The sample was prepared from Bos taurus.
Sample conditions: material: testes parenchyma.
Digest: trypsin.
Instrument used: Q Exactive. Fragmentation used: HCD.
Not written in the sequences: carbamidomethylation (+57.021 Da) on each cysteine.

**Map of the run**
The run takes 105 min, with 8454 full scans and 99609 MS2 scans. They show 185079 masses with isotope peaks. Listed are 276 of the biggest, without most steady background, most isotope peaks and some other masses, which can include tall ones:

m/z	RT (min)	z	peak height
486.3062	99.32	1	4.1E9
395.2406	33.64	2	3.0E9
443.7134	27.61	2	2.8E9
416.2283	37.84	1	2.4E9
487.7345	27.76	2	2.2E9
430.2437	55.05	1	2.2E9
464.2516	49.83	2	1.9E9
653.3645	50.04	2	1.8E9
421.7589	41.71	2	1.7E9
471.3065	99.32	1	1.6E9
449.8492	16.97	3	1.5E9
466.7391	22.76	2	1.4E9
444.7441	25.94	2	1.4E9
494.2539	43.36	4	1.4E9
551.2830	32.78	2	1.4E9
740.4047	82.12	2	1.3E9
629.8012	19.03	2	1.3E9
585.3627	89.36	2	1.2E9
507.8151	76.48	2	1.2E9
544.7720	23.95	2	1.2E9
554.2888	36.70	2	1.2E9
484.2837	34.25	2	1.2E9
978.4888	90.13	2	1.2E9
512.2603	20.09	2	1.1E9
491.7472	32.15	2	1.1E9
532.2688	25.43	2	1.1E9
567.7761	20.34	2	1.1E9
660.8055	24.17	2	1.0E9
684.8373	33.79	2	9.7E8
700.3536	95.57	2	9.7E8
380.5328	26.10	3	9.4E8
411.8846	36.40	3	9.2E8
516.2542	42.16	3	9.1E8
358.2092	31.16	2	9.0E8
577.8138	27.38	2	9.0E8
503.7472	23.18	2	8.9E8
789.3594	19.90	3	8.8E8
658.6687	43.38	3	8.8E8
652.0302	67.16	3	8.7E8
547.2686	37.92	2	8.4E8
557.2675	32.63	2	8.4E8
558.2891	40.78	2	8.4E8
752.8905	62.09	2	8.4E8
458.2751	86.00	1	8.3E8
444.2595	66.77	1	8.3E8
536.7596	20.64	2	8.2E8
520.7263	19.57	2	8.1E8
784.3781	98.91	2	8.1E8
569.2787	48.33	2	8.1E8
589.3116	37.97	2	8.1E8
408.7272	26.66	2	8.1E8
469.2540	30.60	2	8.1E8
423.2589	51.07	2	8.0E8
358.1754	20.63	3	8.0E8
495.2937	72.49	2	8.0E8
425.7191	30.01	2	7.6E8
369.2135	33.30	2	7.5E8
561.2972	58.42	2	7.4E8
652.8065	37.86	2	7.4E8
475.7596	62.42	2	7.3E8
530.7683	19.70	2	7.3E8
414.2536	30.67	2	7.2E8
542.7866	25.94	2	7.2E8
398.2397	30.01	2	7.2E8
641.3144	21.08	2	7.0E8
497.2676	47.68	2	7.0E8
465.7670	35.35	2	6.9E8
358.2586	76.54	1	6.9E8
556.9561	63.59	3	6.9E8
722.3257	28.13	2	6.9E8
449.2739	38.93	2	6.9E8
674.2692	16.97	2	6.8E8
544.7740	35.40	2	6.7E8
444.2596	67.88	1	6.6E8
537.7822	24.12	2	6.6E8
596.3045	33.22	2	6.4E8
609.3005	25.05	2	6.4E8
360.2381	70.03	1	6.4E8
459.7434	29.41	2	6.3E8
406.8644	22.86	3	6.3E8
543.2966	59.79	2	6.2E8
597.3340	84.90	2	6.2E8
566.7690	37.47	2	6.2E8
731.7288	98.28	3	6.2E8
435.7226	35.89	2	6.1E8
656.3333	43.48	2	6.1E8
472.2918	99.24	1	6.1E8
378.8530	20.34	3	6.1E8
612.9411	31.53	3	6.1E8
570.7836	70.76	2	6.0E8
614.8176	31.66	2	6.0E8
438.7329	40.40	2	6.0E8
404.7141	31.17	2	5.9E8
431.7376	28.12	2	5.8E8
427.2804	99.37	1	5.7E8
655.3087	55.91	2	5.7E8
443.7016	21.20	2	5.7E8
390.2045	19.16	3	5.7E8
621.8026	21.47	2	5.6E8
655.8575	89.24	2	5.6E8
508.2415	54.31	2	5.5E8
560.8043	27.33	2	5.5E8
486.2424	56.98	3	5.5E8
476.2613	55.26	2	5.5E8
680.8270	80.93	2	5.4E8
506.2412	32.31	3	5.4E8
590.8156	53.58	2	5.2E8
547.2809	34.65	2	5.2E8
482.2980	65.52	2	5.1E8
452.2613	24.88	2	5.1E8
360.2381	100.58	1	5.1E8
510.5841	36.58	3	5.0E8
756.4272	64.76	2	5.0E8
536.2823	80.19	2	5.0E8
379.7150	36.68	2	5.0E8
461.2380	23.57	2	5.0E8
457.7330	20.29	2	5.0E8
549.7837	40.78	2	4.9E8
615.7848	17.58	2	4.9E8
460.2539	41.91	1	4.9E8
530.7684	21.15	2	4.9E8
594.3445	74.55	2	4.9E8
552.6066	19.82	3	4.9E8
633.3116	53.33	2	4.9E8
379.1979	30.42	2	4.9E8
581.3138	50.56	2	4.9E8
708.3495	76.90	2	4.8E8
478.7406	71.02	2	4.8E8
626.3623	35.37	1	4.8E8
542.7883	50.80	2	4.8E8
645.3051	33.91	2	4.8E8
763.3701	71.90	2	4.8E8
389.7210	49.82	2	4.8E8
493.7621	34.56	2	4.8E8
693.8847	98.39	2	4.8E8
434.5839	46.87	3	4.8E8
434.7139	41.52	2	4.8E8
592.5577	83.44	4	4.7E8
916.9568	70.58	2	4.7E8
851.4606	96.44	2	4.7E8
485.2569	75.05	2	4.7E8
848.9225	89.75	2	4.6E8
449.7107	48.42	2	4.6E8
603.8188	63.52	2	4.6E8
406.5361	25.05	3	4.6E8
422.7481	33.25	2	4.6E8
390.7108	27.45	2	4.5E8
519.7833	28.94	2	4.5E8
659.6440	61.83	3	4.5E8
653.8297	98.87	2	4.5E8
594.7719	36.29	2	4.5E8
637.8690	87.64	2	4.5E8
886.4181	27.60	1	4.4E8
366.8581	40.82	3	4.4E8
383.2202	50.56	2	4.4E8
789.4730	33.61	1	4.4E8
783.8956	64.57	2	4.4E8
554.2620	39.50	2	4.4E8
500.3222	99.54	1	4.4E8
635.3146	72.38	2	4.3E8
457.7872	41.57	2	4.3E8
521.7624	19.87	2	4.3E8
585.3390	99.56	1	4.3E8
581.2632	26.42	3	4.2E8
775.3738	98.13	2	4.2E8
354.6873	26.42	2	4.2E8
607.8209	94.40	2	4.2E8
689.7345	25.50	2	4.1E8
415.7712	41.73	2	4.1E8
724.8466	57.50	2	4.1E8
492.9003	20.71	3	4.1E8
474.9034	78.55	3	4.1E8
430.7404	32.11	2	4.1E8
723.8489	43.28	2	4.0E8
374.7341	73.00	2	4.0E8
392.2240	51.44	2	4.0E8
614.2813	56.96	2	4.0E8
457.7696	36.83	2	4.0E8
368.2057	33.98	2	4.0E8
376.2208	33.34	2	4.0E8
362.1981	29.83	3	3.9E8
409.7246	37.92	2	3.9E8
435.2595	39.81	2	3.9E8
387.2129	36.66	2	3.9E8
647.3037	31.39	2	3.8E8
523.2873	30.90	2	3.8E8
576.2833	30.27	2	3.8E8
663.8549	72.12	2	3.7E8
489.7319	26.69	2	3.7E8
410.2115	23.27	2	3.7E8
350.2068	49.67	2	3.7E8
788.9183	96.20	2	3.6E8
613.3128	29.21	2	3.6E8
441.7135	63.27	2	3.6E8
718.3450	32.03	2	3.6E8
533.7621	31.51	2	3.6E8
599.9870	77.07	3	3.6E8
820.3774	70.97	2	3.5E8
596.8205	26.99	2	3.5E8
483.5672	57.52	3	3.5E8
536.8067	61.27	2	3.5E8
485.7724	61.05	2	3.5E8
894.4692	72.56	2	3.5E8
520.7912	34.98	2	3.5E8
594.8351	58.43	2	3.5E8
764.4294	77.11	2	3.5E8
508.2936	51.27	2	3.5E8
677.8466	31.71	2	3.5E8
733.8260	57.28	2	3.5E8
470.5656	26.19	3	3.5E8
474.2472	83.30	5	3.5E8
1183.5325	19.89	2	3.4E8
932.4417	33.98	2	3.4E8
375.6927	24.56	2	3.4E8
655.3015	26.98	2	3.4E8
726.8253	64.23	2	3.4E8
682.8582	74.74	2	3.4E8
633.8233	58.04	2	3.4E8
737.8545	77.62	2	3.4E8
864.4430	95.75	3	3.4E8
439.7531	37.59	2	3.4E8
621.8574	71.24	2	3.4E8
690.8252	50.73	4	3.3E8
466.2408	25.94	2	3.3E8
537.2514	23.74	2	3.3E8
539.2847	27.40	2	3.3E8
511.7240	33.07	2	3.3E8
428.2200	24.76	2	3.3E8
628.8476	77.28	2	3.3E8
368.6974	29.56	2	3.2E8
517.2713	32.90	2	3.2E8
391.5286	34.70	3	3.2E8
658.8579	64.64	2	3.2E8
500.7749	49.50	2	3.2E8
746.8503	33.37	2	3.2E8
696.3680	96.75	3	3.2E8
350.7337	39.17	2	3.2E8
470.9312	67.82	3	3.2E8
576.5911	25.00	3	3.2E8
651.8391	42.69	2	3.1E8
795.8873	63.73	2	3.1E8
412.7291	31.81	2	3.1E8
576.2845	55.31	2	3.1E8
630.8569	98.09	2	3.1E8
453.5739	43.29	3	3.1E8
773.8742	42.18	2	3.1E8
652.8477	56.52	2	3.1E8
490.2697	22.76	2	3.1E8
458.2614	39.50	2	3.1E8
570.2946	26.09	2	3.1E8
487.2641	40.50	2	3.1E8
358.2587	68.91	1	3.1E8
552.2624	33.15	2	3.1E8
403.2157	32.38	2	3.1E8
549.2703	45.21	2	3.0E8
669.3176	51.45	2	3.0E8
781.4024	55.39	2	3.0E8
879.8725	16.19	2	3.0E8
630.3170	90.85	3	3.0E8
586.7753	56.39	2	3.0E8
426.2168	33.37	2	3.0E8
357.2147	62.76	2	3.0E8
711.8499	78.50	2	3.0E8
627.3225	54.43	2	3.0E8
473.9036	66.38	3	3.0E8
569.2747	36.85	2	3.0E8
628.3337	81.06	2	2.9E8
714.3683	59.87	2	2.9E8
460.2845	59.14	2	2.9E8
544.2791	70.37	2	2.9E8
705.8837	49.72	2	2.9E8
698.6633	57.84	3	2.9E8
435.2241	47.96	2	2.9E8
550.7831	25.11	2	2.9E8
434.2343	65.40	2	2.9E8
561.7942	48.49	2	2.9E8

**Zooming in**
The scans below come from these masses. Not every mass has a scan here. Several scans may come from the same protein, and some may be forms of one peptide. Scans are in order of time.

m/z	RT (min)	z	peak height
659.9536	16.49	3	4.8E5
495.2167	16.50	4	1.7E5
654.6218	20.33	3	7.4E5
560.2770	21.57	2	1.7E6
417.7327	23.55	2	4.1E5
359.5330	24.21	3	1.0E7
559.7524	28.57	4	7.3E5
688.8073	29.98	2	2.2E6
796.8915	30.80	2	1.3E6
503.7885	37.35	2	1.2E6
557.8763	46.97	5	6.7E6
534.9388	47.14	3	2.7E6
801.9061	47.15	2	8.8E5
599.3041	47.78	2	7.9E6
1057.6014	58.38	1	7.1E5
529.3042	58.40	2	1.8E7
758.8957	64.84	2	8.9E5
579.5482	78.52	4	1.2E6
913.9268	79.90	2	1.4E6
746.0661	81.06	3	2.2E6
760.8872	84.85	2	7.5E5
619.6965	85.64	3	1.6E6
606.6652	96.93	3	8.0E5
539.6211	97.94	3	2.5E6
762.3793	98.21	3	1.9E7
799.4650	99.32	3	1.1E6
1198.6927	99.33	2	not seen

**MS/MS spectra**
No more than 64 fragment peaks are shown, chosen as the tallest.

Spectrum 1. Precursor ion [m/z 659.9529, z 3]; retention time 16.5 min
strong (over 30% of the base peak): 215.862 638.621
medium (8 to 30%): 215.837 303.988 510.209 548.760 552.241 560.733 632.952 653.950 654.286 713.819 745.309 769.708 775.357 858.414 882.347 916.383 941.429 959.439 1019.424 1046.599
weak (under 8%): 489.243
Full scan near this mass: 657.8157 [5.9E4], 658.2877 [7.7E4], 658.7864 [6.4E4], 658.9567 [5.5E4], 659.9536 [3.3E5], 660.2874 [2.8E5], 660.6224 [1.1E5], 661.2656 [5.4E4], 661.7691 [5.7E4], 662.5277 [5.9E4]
Proposed peptides:
* REESNEITHSQDM(ox)EEK - very likely
Protein: Arginyl-tRNA--protein transferase 1 (ATE1, A0AAA9SIF0)
Peak assignments: y4 = 552.241; y7 = 882.347; y8 = 1019.424; y8++ = 510.209; y9++ = 560.733; b6 = 745.309; b8 = 959.439; b9++ = 548.760; b12++ = 713.819; b15++ = 916.383; b8-H2O = 941.429; prec-CH4SO+++ = 638.621; prec-H2O+++ = 653.950; prec-NH3+++ = 654.286

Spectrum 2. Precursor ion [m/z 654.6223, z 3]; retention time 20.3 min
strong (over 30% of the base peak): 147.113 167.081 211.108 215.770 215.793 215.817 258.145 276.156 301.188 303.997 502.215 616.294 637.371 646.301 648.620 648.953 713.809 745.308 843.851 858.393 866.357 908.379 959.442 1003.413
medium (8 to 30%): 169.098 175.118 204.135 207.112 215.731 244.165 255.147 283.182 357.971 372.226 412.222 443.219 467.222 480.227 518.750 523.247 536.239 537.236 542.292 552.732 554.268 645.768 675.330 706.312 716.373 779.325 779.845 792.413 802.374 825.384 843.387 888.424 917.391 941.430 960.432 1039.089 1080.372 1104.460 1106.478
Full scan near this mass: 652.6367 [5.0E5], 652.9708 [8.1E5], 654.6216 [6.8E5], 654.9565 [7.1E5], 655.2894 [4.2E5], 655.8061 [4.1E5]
Compared with scan 1, this peptide measures about 15.99 Da lighter. Recurring here: that scan's b6, b8 and b12++. Moved by the same mass, divided by the ion's charge: that scan's b15++ to 908.379, y4 to 536.239, y7 to 866.357, y8 to 1003.413, y8++ to 502.215.
Proposed peptides:
* REESNEITHSQDMEEK - near certain
Protein: Arginyl-tRNA--protein transferase 1 (ATE1, A0AAA9SIF0)
Peak assignments: y1 = 147.113; y2 = 276.156; y4 = 536.239; y6 = 779.325; y7 = 866.357; y8 = 1003.413; y8++ = 502.215; y9 = 1104.460; y9++ = 552.732; b6 = 745.308; b7 = 858.393; b8 = 959.442; b8++ = 480.227; b12++ = 713.809; b14++ = 843.851; b15++ = 908.379; y2-H2O = 258.145; b8-H2O = 941.430; prec-H2O+++ = 648.620; prec-NH3+++ = 648.953

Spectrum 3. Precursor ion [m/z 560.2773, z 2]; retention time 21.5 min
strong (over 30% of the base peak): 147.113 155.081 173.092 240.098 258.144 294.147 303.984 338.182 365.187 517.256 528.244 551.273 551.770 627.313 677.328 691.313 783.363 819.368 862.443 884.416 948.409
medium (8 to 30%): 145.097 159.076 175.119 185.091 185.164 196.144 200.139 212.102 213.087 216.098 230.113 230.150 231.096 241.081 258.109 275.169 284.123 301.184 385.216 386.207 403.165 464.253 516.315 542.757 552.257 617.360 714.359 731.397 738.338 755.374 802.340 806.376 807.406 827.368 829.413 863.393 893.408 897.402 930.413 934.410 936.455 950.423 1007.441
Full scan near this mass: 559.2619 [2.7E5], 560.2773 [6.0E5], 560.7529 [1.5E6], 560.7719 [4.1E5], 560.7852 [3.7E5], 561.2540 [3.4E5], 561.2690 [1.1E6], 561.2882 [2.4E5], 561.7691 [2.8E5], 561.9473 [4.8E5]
Proposed peptides:
* QEMNTLQQK - near certain
Protein: Structural maintenance of chromosomes protein 1A (SMC1A, O97593)
Peak assignments: y1 = 147.113; y2 = 275.169; y4 = 516.315; y5 = 617.360; y6 = 731.397; y7 = 862.443; b2 = 258.109; y2-NH3 = 258.144; y3-H2O = 385.216; y3-NH3 = 386.207; b2-H2O = 240.098; b2-NH3 = 241.081; b7-H2O = 827.368; a2 = 230.113; prec-H2O++ = 551.273; prec-NH3++ = 551.770
Probably mixed in: ATEQYYAM(ox)K, charge 2, m/z 560.75; its peaks: b2 = 173.092; y2 = 294.147; y3 = 365.187; y4 = 528.244; y5 = 691.313; y6 = 819.368; y7 = 948.409

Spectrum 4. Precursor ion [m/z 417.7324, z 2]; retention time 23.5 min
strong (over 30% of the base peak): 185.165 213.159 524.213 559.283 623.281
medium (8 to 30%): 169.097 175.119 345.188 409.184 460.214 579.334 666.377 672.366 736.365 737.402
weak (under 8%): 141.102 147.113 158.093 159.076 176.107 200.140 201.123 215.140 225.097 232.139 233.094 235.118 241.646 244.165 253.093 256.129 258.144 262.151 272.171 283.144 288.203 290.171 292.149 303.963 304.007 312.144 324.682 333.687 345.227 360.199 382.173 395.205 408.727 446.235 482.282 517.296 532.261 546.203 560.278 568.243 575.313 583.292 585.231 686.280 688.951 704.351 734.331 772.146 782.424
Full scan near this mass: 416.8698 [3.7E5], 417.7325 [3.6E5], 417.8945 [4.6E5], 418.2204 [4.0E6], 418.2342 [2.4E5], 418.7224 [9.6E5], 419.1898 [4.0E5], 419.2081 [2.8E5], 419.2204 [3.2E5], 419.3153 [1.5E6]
Proposed peptides:
* APSPHLGR - very likely
Protein: Cyclic GMP-AMP synthase (CGAS, E1BGN7)
Peak assignments: y1 = 175.119; y2 = 232.139; y3 = 345.227; y4 = 482.282; y4++ = 241.646; y5 = 579.334; y5++ = 290.171; y6++ = 333.687; b2 = 169.097; b3 = 256.129; y1-NH3 = 158.093; y6-H2O++ = 324.682; a2 = 141.102; prec-H2O++ = 408.727
Probably mixed in: VLVDM(ox)SR, charge 2, m/z 418.22; its peaks: b2 = 213.159; y2 = 262.151; y3 = 409.184; y4 = 524.213; y5 = 623.281; y6 = 736.365

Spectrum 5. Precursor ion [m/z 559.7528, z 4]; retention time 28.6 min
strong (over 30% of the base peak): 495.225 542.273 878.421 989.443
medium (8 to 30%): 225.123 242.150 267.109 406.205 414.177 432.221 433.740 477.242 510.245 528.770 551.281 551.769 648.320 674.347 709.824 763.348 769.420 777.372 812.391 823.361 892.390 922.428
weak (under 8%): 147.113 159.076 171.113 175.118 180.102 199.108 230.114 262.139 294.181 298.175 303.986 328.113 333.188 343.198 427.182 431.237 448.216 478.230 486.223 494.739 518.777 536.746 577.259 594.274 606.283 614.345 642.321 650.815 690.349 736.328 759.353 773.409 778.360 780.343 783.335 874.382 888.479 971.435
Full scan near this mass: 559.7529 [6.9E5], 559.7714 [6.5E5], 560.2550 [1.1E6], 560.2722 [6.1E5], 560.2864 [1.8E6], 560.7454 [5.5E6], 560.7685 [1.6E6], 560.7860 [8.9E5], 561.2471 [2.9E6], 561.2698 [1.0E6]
Proposed peptides:
* GEDTEIHPHGLGGSGDAEASSGR - toss-up
Protein: Interleukin-15 receptor subunit alpha (IL15RA, A0AAA9T5E2), if the peptide is right
Peak assignments: y1 = 175.118; y4 = 406.205; y5 = 477.242; y6 = 606.283; b16++ = 780.343; a2 = 159.076
Probably mixed in: MPEDGLSEDK, charge 2, m/z 560.75; its peaks: y1 = 147.113; y2 = 262.139; y6 = 648.320; y7 = 763.348; y8 = 892.390; y9 = 989.443

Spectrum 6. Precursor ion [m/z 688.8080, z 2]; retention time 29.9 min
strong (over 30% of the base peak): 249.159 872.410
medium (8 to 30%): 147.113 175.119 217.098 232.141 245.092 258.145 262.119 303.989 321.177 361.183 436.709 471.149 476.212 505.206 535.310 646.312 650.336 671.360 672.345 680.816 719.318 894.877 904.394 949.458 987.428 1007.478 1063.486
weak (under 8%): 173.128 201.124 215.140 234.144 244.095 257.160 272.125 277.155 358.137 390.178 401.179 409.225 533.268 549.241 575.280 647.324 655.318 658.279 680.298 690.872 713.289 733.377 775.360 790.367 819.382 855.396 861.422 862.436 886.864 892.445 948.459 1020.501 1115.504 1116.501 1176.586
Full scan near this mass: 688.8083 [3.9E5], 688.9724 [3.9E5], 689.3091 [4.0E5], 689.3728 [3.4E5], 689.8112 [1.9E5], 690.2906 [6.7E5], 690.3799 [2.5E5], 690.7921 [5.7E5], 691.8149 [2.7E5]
Proposed peptides:
* FNQDPEAVDEGR - near certain
Protein: Arginyl-tRNA--protein transferase 1 (ATE1, A0AAA9SIF0)
Peak assignments: y1 = 175.119; y2 = 232.141; y3 = 361.183; y4 = 476.212; y5 = 575.280; y6 = 646.312; y7 = 775.360; y8 = 872.410; y8++ = 436.709; y9 = 987.428; y10 = 1115.504; b2 = 262.119; b3 = 390.178; b4 = 505.206; y10-H2O++ = 549.241; b2-NH3 = 245.092; b6-H2O = 713.289; prec-NH3++ = 680.298; int. NQD = 358.137; y10 13C = 1116.501

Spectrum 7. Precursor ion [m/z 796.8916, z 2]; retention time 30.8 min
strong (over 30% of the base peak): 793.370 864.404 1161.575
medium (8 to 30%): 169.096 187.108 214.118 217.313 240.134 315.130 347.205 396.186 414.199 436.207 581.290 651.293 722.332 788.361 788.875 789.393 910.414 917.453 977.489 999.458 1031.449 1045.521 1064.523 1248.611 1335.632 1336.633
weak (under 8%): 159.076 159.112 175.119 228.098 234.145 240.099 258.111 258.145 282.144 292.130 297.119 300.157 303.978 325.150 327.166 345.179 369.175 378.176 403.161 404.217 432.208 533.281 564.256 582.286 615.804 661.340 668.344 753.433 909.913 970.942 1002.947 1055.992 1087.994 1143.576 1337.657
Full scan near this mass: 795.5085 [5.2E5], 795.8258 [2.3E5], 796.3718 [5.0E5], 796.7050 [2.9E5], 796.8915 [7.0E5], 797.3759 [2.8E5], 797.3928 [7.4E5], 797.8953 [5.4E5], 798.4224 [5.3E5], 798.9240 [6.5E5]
Proposed peptides:
* VSASSPSLAAASQSDSK - near certain
Protein: Glucocorticoid receptor (NR3C1, A0A3Q1M7I4)
Peak assignments: y2 = 234.145; y4 = 436.207; y5 = 564.256; y6 = 651.293; y7 = 722.332; y8 = 793.370; y9 = 864.404; y10 = 977.489; y11 = 1064.523; y12 = 1161.575; y12++ = 581.290; y13 = 1248.611; y14 = 1335.632; b2 = 187.108; b3 = 258.145; b4 = 345.179; b5 = 432.208; y13-H2O++ = 615.804; b2-H2O = 169.096; b3-H2O = 240.134; b4-H2O = 327.166; b5-H2O = 414.199; a2 = 159.112; a5 = 404.217; int. SA = 159.076; int. AAA = 214.118; y14 13C = 1336.633

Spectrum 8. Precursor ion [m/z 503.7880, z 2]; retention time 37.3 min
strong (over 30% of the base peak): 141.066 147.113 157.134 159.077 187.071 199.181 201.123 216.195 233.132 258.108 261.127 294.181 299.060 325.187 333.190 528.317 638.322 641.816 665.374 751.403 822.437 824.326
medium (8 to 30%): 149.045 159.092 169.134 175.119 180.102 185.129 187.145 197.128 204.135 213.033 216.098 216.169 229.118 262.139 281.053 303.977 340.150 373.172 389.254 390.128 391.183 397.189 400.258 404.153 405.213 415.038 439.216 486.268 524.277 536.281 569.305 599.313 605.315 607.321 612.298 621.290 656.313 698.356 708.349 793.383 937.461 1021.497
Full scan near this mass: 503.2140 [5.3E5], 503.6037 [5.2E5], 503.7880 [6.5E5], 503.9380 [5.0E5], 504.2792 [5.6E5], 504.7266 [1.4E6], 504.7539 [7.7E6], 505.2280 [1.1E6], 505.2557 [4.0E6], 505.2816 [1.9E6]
Proposed peptides:
* DLIHGAPVGK - near certain
Protein: Structural maintenance of chromosomes protein 1A (SMC1A, O97593)
Peak assignments: y1 = 147.113; y2 = 204.135; y4 = 400.258; y6 = 528.317; y7 = 665.374; y7++ = 333.190; b2 = 229.118; b5 = 536.281; b6 = 607.321; a2 = 201.123

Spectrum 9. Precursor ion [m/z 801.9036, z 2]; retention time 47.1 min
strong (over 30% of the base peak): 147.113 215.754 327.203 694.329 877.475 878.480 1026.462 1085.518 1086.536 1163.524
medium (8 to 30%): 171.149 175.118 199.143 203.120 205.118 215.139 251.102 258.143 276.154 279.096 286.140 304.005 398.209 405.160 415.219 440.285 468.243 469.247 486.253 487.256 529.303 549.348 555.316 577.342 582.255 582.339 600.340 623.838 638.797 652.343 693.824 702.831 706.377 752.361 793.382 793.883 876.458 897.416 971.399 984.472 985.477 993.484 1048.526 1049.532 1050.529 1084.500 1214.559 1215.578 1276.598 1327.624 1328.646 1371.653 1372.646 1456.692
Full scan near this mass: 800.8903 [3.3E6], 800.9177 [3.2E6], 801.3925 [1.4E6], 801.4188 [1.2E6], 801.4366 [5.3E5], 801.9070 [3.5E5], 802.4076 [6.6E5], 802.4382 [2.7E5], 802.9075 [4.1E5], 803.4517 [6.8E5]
Proposed peptides:
* VVQLHEYSEELEK - near certain
Protein: Structural maintenance of chromosomes protein 1A (SMC1A, O97593)
Peak assignments: y1 = 147.113; y2 = 276.154; y7 = 897.416; y8 = 1026.462; y9 = 1163.524; y9++ = 582.255; y10 = 1276.598; y10++ = 638.797; y11++ = 702.831; y12++ = 752.361; b2 = 199.143; b3 = 327.203; b4 = 440.285; b5 = 577.342; b6 = 706.377; b9 = 1085.518; b10 = 1214.559; b11 = 1327.624; b12 = 1456.692; y2-H2O = 258.143; y11-H2O++ = 693.824; y11-NH3++ = 694.329; a2 = 171.149; a5 = 549.348; prec-NH3++ = 793.382; int. YS = 251.102; prec-NH3++ 13C = 793.883

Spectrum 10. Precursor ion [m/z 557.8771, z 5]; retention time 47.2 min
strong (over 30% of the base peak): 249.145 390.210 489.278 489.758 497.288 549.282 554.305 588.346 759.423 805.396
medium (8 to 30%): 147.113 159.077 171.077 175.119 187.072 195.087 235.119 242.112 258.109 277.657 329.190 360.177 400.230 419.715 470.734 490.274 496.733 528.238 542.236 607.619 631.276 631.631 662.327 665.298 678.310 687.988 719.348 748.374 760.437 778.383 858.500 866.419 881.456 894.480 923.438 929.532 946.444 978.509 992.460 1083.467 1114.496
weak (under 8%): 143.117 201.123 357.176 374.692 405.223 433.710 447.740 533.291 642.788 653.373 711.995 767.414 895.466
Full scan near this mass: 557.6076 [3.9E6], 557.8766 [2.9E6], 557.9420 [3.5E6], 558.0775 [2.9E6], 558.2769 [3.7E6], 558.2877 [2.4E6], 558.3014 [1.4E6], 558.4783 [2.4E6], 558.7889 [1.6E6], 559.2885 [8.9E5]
Proposed peptides: unidentified

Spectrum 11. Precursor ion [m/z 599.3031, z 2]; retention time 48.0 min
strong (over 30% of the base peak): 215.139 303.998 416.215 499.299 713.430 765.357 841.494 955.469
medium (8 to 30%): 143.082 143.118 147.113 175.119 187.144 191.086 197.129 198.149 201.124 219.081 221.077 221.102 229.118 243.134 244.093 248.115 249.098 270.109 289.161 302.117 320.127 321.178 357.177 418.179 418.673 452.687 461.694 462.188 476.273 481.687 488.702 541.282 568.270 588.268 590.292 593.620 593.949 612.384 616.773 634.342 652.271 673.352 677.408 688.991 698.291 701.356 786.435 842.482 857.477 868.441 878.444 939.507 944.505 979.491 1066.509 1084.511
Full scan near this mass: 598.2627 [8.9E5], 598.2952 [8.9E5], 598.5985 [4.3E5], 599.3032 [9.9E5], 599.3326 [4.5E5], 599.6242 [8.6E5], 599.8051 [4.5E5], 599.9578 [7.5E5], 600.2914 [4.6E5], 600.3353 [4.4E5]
Proposed peptides:
* IESSFDVVSSK - near certain
Protein: Beta-mannosidase (MANBA, Q29444)
Peak assignments: y1 = 147.113; y3 = 321.178; y6 = 634.342; y8 = 868.441; y9 = 955.469; y10 = 1084.511; b2 = 243.134; y10-H2O = 1066.509; a2 = 215.139; prec-H2O++ = 590.292
Probably mixed in: LDQQTLPLGGR, charge 2, m/z 599.33; its peaks: y1 = 175.119; b2 = 229.118; y3 = 289.161; b3 = 357.177; y5 = 499.299; y6 = 612.384; y7 = 713.430; y8 = 841.494

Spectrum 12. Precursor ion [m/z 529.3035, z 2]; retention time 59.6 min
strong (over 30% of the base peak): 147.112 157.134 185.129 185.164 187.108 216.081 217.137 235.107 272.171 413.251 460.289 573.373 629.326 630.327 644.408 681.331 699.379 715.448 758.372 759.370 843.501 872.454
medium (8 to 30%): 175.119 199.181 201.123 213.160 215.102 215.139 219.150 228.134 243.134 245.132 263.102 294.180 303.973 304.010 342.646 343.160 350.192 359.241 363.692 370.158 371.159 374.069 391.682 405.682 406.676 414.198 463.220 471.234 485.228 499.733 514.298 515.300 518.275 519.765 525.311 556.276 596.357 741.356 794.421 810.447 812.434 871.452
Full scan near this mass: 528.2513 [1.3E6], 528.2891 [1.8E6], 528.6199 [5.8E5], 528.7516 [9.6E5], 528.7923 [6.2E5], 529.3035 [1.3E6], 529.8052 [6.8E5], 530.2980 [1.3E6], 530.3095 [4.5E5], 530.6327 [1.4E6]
Proposed peptides:
* DVQAALTLAR - near certain
Protein: 3-hydroxyacyl-CoA dehydrogenase type-2 (HSD17B10, O02691)
Peak assignments: y1 = 175.119; y3 = 359.241; y4 = 460.289; y5 = 573.373; y6 = 644.408; y7 = 715.448; y8 = 843.501; b2 = 215.102; b3 = 343.160; b4 = 414.198; b5 = 485.228; y8-H2O++ = 413.251; a2 = 187.108
Probably mixed in: AIIEDLEPR, charge 2, m/z 528.29; its peaks: b2 = 185.129; y2 = 272.171; y4 = 514.298; y5 = 629.326; y6 = 758.372; y7 = 871.452

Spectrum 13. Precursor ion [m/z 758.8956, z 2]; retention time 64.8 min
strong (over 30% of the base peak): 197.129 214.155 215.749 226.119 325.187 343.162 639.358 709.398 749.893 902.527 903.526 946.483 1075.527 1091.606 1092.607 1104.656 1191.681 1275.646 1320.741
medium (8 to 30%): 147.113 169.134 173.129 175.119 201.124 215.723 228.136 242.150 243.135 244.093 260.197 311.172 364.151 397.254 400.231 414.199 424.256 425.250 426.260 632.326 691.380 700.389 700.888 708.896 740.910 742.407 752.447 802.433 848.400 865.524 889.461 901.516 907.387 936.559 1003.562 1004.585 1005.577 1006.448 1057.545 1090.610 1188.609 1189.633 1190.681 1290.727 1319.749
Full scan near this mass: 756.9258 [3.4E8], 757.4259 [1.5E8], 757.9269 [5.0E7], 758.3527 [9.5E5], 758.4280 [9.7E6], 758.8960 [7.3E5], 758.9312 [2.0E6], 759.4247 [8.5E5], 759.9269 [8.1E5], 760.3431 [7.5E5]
Proposed peptides:
* QLSLEGSGLGGEELK - near certain
Protein: Synergin gamma (SYNRG, F1MI41)
Peak assignments: y1 = 147.113; y2 = 260.197; y6 = 632.326; y8 = 802.433; y9 = 889.461; y10 = 946.483; y11 = 1075.527; y12 = 1188.609; y13 = 1275.646; b2 = 242.150; b3-H2O = 311.172; b4-H2O = 424.256; a2 = 214.155; prec-H2O++ = 749.893; int. GGE = 244.093
Probably mixed in: VQDAPAALLPAAPAGR, charge 2, m/z 759.42; its peaks: y1 = 175.119; b2 = 228.136; b3 = 343.162; y4 = 400.231; b4 = 414.199; y7 = 639.358; y9 = 865.524; y10 = 936.559; y12 = 1104.656

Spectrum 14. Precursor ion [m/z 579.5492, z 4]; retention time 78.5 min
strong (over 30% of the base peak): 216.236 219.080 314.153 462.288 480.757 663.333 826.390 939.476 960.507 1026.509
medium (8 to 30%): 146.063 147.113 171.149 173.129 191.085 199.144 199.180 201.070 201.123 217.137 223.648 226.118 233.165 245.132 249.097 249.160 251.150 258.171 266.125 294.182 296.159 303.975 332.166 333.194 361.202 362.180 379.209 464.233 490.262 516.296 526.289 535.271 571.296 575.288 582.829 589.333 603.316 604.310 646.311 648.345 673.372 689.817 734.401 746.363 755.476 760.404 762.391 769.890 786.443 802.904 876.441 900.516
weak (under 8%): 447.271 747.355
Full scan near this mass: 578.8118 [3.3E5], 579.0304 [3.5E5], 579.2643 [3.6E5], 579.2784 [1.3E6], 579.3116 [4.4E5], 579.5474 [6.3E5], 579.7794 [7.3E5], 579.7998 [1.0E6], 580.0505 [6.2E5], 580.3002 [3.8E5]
Proposed peptides:
* QHLINGNNEMLHQIELHFK - near certain
Protein: Beta-mannosidase (MANBA, Q29444)
Peak assignments: y1 = 147.113; y2 = 294.182; y5 = 673.372; y6 = 786.443; y8++ = 526.289; y9++ = 582.829; y10++ = 648.345; y12++ = 769.890; b2 = 266.125; b3 = 379.209; b2-NH3 = 249.097; b3-H2O = 361.202; b3-NH3 = 362.180; prec-NH3++++ = 575.288
Probably mixed in: MSIYQAMWK, charge 2, m/z 579.28; its peaks: b2 = 219.080; b3 = 332.166; y2 = 333.194; y3 = 464.233; y4 = 535.271; y5 = 663.333; y6 = 826.390; y7 = 939.476; y8 = 1026.509

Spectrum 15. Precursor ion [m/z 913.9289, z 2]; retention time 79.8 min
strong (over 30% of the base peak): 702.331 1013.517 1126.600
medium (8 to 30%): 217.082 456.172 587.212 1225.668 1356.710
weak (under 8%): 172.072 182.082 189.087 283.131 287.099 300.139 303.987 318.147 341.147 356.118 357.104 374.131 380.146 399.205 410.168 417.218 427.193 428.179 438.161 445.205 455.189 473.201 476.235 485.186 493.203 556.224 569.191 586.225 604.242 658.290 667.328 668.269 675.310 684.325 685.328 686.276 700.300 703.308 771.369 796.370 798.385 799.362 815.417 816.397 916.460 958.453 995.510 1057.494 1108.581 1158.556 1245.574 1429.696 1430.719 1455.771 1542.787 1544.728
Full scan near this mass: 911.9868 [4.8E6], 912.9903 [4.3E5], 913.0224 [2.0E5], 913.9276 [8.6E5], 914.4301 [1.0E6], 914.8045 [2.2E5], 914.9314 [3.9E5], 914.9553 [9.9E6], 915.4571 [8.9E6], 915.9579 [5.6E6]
Proposed peptides:
* SELEQSFHVTSLADTY - very likely
Protein: Beta-mannosidase (MANBA, Q29444)
Peak assignments: y1 = 182.082; y2 = 283.131; b2 = 217.082; b9 = 1057.494; b10 = 1158.556; b11 = 1245.574; b13 = 1429.696; b14 = 1544.728; y3-H2O = 380.146; a2 = 189.087

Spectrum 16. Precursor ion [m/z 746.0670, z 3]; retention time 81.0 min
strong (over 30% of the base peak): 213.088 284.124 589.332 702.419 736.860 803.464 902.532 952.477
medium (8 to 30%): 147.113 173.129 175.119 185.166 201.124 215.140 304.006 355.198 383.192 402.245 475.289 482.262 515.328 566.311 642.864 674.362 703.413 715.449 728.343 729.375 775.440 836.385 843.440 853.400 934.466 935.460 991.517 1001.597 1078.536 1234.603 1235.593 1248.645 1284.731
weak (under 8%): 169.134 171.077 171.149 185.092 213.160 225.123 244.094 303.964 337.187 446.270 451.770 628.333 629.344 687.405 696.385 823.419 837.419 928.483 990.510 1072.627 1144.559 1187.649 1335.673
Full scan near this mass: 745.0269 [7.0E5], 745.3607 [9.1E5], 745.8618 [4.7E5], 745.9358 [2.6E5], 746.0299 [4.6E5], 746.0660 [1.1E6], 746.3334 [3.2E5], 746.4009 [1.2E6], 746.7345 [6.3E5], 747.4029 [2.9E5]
Proposed peptides:
* VLNGPEGEGVPDAVVTLNSQIK - near certain
Protein: Uncharacterized protein (LOC515570, F1MF76)
Peak assignments: y1 = 147.113; y4 = 475.289; y5 = 589.332; y6 = 702.419; y7 = 803.464; y8 = 902.532; y8++ = 451.770; y9 = 1001.597; y10 = 1072.627; y12 = 1284.731; y12++ = 642.864; b2 = 213.160; b9 = 853.400; b10 = 952.477; b13 = 1235.593; b9-NH3 = 836.385; b10-H2O = 934.466; a2 = 185.166; int. VT-CO = 173.129; int. PD-CO = 185.092; int. VT = 201.124; int. PD = 213.088; int. TL = 215.140; int. GEG = 244.094; int. GPE = 284.124; int. EGVP = 383.192; int. PDAVV = 482.262

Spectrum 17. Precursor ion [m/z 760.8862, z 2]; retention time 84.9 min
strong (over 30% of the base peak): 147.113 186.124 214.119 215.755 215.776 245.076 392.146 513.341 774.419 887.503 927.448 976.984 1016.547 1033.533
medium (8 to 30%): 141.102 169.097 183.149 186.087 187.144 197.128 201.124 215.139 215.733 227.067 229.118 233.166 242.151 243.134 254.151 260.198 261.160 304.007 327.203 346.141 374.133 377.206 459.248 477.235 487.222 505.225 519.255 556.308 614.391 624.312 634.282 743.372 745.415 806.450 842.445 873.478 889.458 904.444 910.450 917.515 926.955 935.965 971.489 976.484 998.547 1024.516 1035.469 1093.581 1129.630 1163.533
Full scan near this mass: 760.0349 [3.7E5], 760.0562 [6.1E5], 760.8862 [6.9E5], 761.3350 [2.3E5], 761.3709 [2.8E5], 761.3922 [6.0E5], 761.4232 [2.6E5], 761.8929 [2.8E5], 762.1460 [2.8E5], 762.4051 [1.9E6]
Proposed peptides:
* EDFIELCTPGVIK - near certain
Protein: Glucocorticoid receptor (NR3C1, A0A3Q1M7I4)
Peak assignments: y1 = 147.113; y2 = 260.198; y5 = 513.341; y6 = 614.391; y7 = 774.419; y8 = 887.503; y9 = 1016.547; y10 = 1129.630; b2 = 245.076; b3 = 392.146; b4 = 505.225; y9-H2O = 998.547; y10-H2O++ = 556.308; b2-H2O = 227.067; b3-H2O = 374.133; b4-H2O = 487.222; a4 = 477.235; int. PGV = 254.151

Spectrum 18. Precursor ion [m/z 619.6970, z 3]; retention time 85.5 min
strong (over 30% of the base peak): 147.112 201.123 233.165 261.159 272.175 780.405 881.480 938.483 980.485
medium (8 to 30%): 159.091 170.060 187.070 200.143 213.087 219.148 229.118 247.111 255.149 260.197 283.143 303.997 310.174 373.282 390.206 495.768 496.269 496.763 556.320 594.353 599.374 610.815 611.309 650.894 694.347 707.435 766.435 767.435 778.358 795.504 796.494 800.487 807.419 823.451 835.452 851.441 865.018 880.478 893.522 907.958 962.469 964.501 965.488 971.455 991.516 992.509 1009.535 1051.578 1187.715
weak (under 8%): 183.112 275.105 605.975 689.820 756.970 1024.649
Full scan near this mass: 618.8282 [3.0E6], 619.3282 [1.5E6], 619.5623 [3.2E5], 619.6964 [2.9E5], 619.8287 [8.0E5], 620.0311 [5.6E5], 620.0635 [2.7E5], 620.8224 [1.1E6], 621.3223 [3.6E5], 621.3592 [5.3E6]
Proposed peptides:
* AGESVLLYTKPVPELLK - near certain
Protein: Beta-mannosidase (MANBA, Q29444)
Peak assignments: y1 = 147.112; y2 = 260.197; y3 = 373.282; y5 = 599.374; y7 = 795.504; y9 = 1024.649; y10 = 1187.715; y10++ = 594.353; y11++ = 650.894; y12++ = 707.435; y13++ = 756.970; y14++ = 800.487; y15++ = 865.018; y16++ = 893.522

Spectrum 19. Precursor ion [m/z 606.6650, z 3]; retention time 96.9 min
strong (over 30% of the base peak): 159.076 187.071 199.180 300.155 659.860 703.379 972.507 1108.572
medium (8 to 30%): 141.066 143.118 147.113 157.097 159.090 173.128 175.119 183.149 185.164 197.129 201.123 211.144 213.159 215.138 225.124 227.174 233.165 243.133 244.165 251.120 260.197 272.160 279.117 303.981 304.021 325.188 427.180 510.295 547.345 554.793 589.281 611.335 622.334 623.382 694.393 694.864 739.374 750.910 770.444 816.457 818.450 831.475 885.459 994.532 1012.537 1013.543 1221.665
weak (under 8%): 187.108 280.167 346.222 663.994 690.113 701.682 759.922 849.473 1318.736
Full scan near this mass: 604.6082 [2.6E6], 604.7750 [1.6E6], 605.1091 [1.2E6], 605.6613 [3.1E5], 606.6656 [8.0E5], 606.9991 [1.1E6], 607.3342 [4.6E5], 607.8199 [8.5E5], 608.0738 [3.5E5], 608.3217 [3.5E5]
Proposed peptides:
* GELLSPINYHFLSSLK - near certain
Protein: Beta-mannosidase (MANBA, Q29444)
Peak assignments: y1 = 147.113; y2 = 260.197; y5 = 547.345; y7 = 831.475; y8 = 994.532; y9 = 1108.572; y9++ = 554.793; y10 = 1221.665; y10++ = 611.335; y11++ = 659.860; y12++ = 703.379; y13++ = 759.922; y14++ = 816.457; b2 = 187.071; b3 = 300.155; y12-NH3++ = 694.864; y13-H2O++ = 750.910; a2 = 159.076; a3 = 272.160; int. LS-CO = 173.128; int. PI-CO = 183.149; int. LL-CO = 199.180; int. LS = 201.123; int. PI = 211.144; int. EL-CO = 215.138; int. EL-H2O = 225.124; int. LL = 227.174; int. EL = 243.133; int. PIN = 325.188

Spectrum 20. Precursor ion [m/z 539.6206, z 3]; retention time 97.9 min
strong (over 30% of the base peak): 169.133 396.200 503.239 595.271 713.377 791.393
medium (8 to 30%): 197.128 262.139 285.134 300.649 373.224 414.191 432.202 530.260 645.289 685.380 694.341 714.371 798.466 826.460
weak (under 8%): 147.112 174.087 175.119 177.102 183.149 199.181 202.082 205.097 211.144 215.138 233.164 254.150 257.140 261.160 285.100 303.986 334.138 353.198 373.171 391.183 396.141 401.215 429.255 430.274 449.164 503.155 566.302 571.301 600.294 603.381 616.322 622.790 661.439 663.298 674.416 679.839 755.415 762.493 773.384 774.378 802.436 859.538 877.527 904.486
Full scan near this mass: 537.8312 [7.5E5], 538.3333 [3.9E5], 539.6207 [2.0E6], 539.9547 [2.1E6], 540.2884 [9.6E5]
Proposed peptides:
* HFFAPLLPVGFEDK - near certain
Protein: Beta-mannosidase (MANBA, Q29444)
Peak assignments: y1 = 147.112; y2 = 262.139; y3 = 391.183; y5 = 595.271; y6 = 694.341; y7 = 791.393; y7++ = 396.200; b2 = 285.134; b3 = 432.202; b4 = 503.239; b5 = 600.294; b5++ = 300.649; b6 = 713.377; b7 = 826.460; y3-H2O = 373.171; y7-H2O = 773.384; b3-H2O = 414.191; a2 = 257.140; a6 = 685.380; a7 = 798.466; int. PV-CO = 169.133; int. GF-CO = 177.102; int. PL-CO = 183.149; int. PV = 197.128; int. GF = 205.097; int. PL = 211.144; int. PVG = 254.150; int. GFE = 334.138; int. PVGF = 401.215; int. GFED = 449.164; int. PVGFE = 530.260; int. PVGFED = 645.289

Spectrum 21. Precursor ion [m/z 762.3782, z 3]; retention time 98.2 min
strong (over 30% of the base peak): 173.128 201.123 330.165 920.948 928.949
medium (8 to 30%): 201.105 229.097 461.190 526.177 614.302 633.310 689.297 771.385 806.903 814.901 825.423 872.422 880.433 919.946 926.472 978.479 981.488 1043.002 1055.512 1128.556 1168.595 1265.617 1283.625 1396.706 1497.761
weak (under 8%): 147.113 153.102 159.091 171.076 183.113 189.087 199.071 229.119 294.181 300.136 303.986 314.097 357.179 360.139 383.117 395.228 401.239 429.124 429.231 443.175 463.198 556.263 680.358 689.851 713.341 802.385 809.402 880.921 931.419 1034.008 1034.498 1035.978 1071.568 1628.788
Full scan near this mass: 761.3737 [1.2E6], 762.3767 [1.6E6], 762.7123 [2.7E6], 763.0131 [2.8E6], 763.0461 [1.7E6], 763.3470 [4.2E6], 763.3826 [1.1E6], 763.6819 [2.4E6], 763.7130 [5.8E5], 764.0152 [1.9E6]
Proposed peptides:
* TVEVPMMTLDLETPYFRDK - near certain
Protein: Serpin A3-5 (SERPINA3-5, A2I7N1)
Peak assignments: y1 = 147.113; y6 = 825.423; y7 = 926.472; y8 = 1055.512; y9 = 1168.595; y10 = 1283.625; y11 = 1396.706; y12 = 1497.761; y13 = 1628.788; y13++ = 814.901; y15++ = 928.949; y16++ = 978.479; y17++ = 1043.002; b2 = 201.123; b3 = 330.165; b4 = 429.231; y10-H2O = 1265.617; y10-H2O++ = 633.310; y11-H2O++ = 689.851; y15-H2O++ = 919.946; y17-H2O++ = 1034.008; y17-NH3++ = 1034.498; b2-H2O = 183.113; a2 = 173.128; a4 = 401.239; int. VE = 229.119; int. PMM = 360.139; int. PMMT = 461.190; int. PMMTLD = 689.297
Probably mixed in: ESDDPMAYIHFTAEGEVTFK, charge 3, m/z 763.01; its peaks: y2 = 294.181; y3 = 395.228; y6 = 680.358; y7 = 809.402; y8 = 880.433; y9 = 981.488; y10 = 1128.556

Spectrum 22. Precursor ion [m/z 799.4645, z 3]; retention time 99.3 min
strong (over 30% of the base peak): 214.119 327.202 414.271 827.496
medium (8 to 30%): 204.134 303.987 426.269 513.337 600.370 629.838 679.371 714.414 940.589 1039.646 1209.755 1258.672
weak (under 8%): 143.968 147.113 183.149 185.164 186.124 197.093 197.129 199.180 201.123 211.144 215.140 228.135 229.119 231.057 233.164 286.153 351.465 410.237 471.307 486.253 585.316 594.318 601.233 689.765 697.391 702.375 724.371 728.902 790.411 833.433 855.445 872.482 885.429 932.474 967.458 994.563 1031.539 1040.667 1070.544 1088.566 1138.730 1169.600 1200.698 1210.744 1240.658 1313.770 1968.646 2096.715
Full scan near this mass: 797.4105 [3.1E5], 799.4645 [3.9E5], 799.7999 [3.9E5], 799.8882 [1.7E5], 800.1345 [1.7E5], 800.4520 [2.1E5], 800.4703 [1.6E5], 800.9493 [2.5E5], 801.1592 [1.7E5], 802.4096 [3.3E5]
Proposed peptides:
* VNLVFEGIDTVAVVLLNSVPIGK - near certain
Protein: Beta-mannosidase (MANBA, Q29444)
Peak assignments: y1 = 147.113; y2 = 204.134; y4 = 414.271; y5 = 513.337; y6 = 600.370; y7 = 714.414; y8 = 827.496; y9 = 940.589; y10 = 1039.646; y11 = 1138.730; y12 = 1209.755; b2 = 214.119; b3 = 327.202; b4 = 426.269; b6 = 702.375; b8 = 872.482; b10 = 1088.566; b12 = 1258.672; y7-NH3 = 697.391; b2-NH3 = 197.093; b10-H2O = 1070.544; b12-H2O = 1240.658; a2 = 186.124; int. PI-CO = 183.149; int. VP = 197.129; int. TV = 201.123; int. PI = 211.144; int. NL = 228.135; int. ID = 229.119

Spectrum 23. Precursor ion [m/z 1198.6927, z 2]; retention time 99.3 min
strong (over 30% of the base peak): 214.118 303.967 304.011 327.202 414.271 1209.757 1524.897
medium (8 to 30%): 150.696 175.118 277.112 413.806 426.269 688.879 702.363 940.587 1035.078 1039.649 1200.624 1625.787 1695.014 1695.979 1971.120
Same neutral mass as scan 22, at another charge and at about the same time. Recurring here: scan 22's b2, b3, b4, y4, y9, y10 and y12.
Proposed peptides:
* VNLVFEGIDTVAVVLLNSVPIGK - very likely
Protein: Beta-mannosidase (MANBA, Q29444)
Peak assignments: y4 = 414.271; y9 = 940.587; y10 = 1039.649; y12 = 1209.757; y15 = 1524.897; y17 = 1695.014; y19 = 1971.120; b2 = 214.118; b3 = 327.202; b4 = 426.269

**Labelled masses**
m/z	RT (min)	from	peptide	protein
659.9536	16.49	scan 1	REESNEITHSQDM(ox)EEK	ATE1
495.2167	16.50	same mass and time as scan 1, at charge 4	REESNEITHSQDM(ox)EEK	ATE1
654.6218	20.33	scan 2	REESNEITHSQDMEEK	ATE1
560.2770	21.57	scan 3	QEMNTLQQK	SMC1A
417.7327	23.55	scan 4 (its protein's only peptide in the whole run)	APSPHLGR	CGAS (rests on one peptide)
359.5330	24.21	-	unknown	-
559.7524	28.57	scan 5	GEDTEIHPHGLGGSGDAEASSGR (uncertain)	IL15RA, if the peptide is right
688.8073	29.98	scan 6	FNQDPEAVDEGR	ATE1
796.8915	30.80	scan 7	VSASSPSLAAASQSDSK	NR3C1
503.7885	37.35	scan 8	DLIHGAPVGK	SMC1A
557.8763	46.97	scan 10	unknown	-
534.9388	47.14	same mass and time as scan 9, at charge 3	VVQLHEYSEELEK	SMC1A
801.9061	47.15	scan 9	VVQLHEYSEELEK	SMC1A
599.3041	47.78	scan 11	IESSFDVVSSK	MANBA
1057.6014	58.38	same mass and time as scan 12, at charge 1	DVQAALTLAR	HSD17B10
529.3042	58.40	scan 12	DVQAALTLAR	HSD17B10
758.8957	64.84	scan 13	QLSLEGSGLGGEELK	SYNRG
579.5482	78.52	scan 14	QHLINGNNEMLHQIELHFK	MANBA
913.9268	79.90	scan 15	SELEQSFHVTSLADTY	MANBA
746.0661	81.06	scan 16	VLNGPEGEGVPDAVVTLNSQIK	Uncharacterized protein (F1MF76)
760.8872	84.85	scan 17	EDFIELCTPGVIK	NR3C1
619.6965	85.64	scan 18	AGESVLLYTKPVPELLK	MANBA
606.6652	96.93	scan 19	GELLSPINYHFLSSLK	MANBA
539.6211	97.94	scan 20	HFFAPLLPVGFEDK	MANBA
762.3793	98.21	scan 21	TVEVPMMTLDLETPYFRDK	SERPINA3-5
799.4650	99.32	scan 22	VNLVFEGIDTVAVVLLNSVPIGK	MANBA
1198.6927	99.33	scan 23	VNLVFEGIDTVAVVLLNSVPIGK	MANBA

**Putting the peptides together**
- Scans 1, 2 and 6: 2 peptides of Arginyl-tRNA--protein transferase 1 (ATE1, A0AAA9SIF0). These scans cover residues 161-176 and 496-507 of its 561 residues.
- Scans 3, 8 and 9: 3 peptides of Structural maintenance of chromosomes protein 1A (SMC1A, O97593). These scans cover residues 63-72, 111-123 and 1001-1009 of its 1233 residues.
- Scans 7 and 17: 2 peptides of Glucocorticoid receptor (NR3C1, A0A3Q1M7I4). These scans cover residues 42-58 and 286-298 of its 782 residues.
- Scans 11, 14, 15, 18, 19, 20, 22 and 23: 7 peptides of Beta-mannosidase (MANBA, Q29444). These scans cover residues 96-118, 235-245, 586-604, 686-699, 743-759, 779-794 and 864-879 of its 879 residues.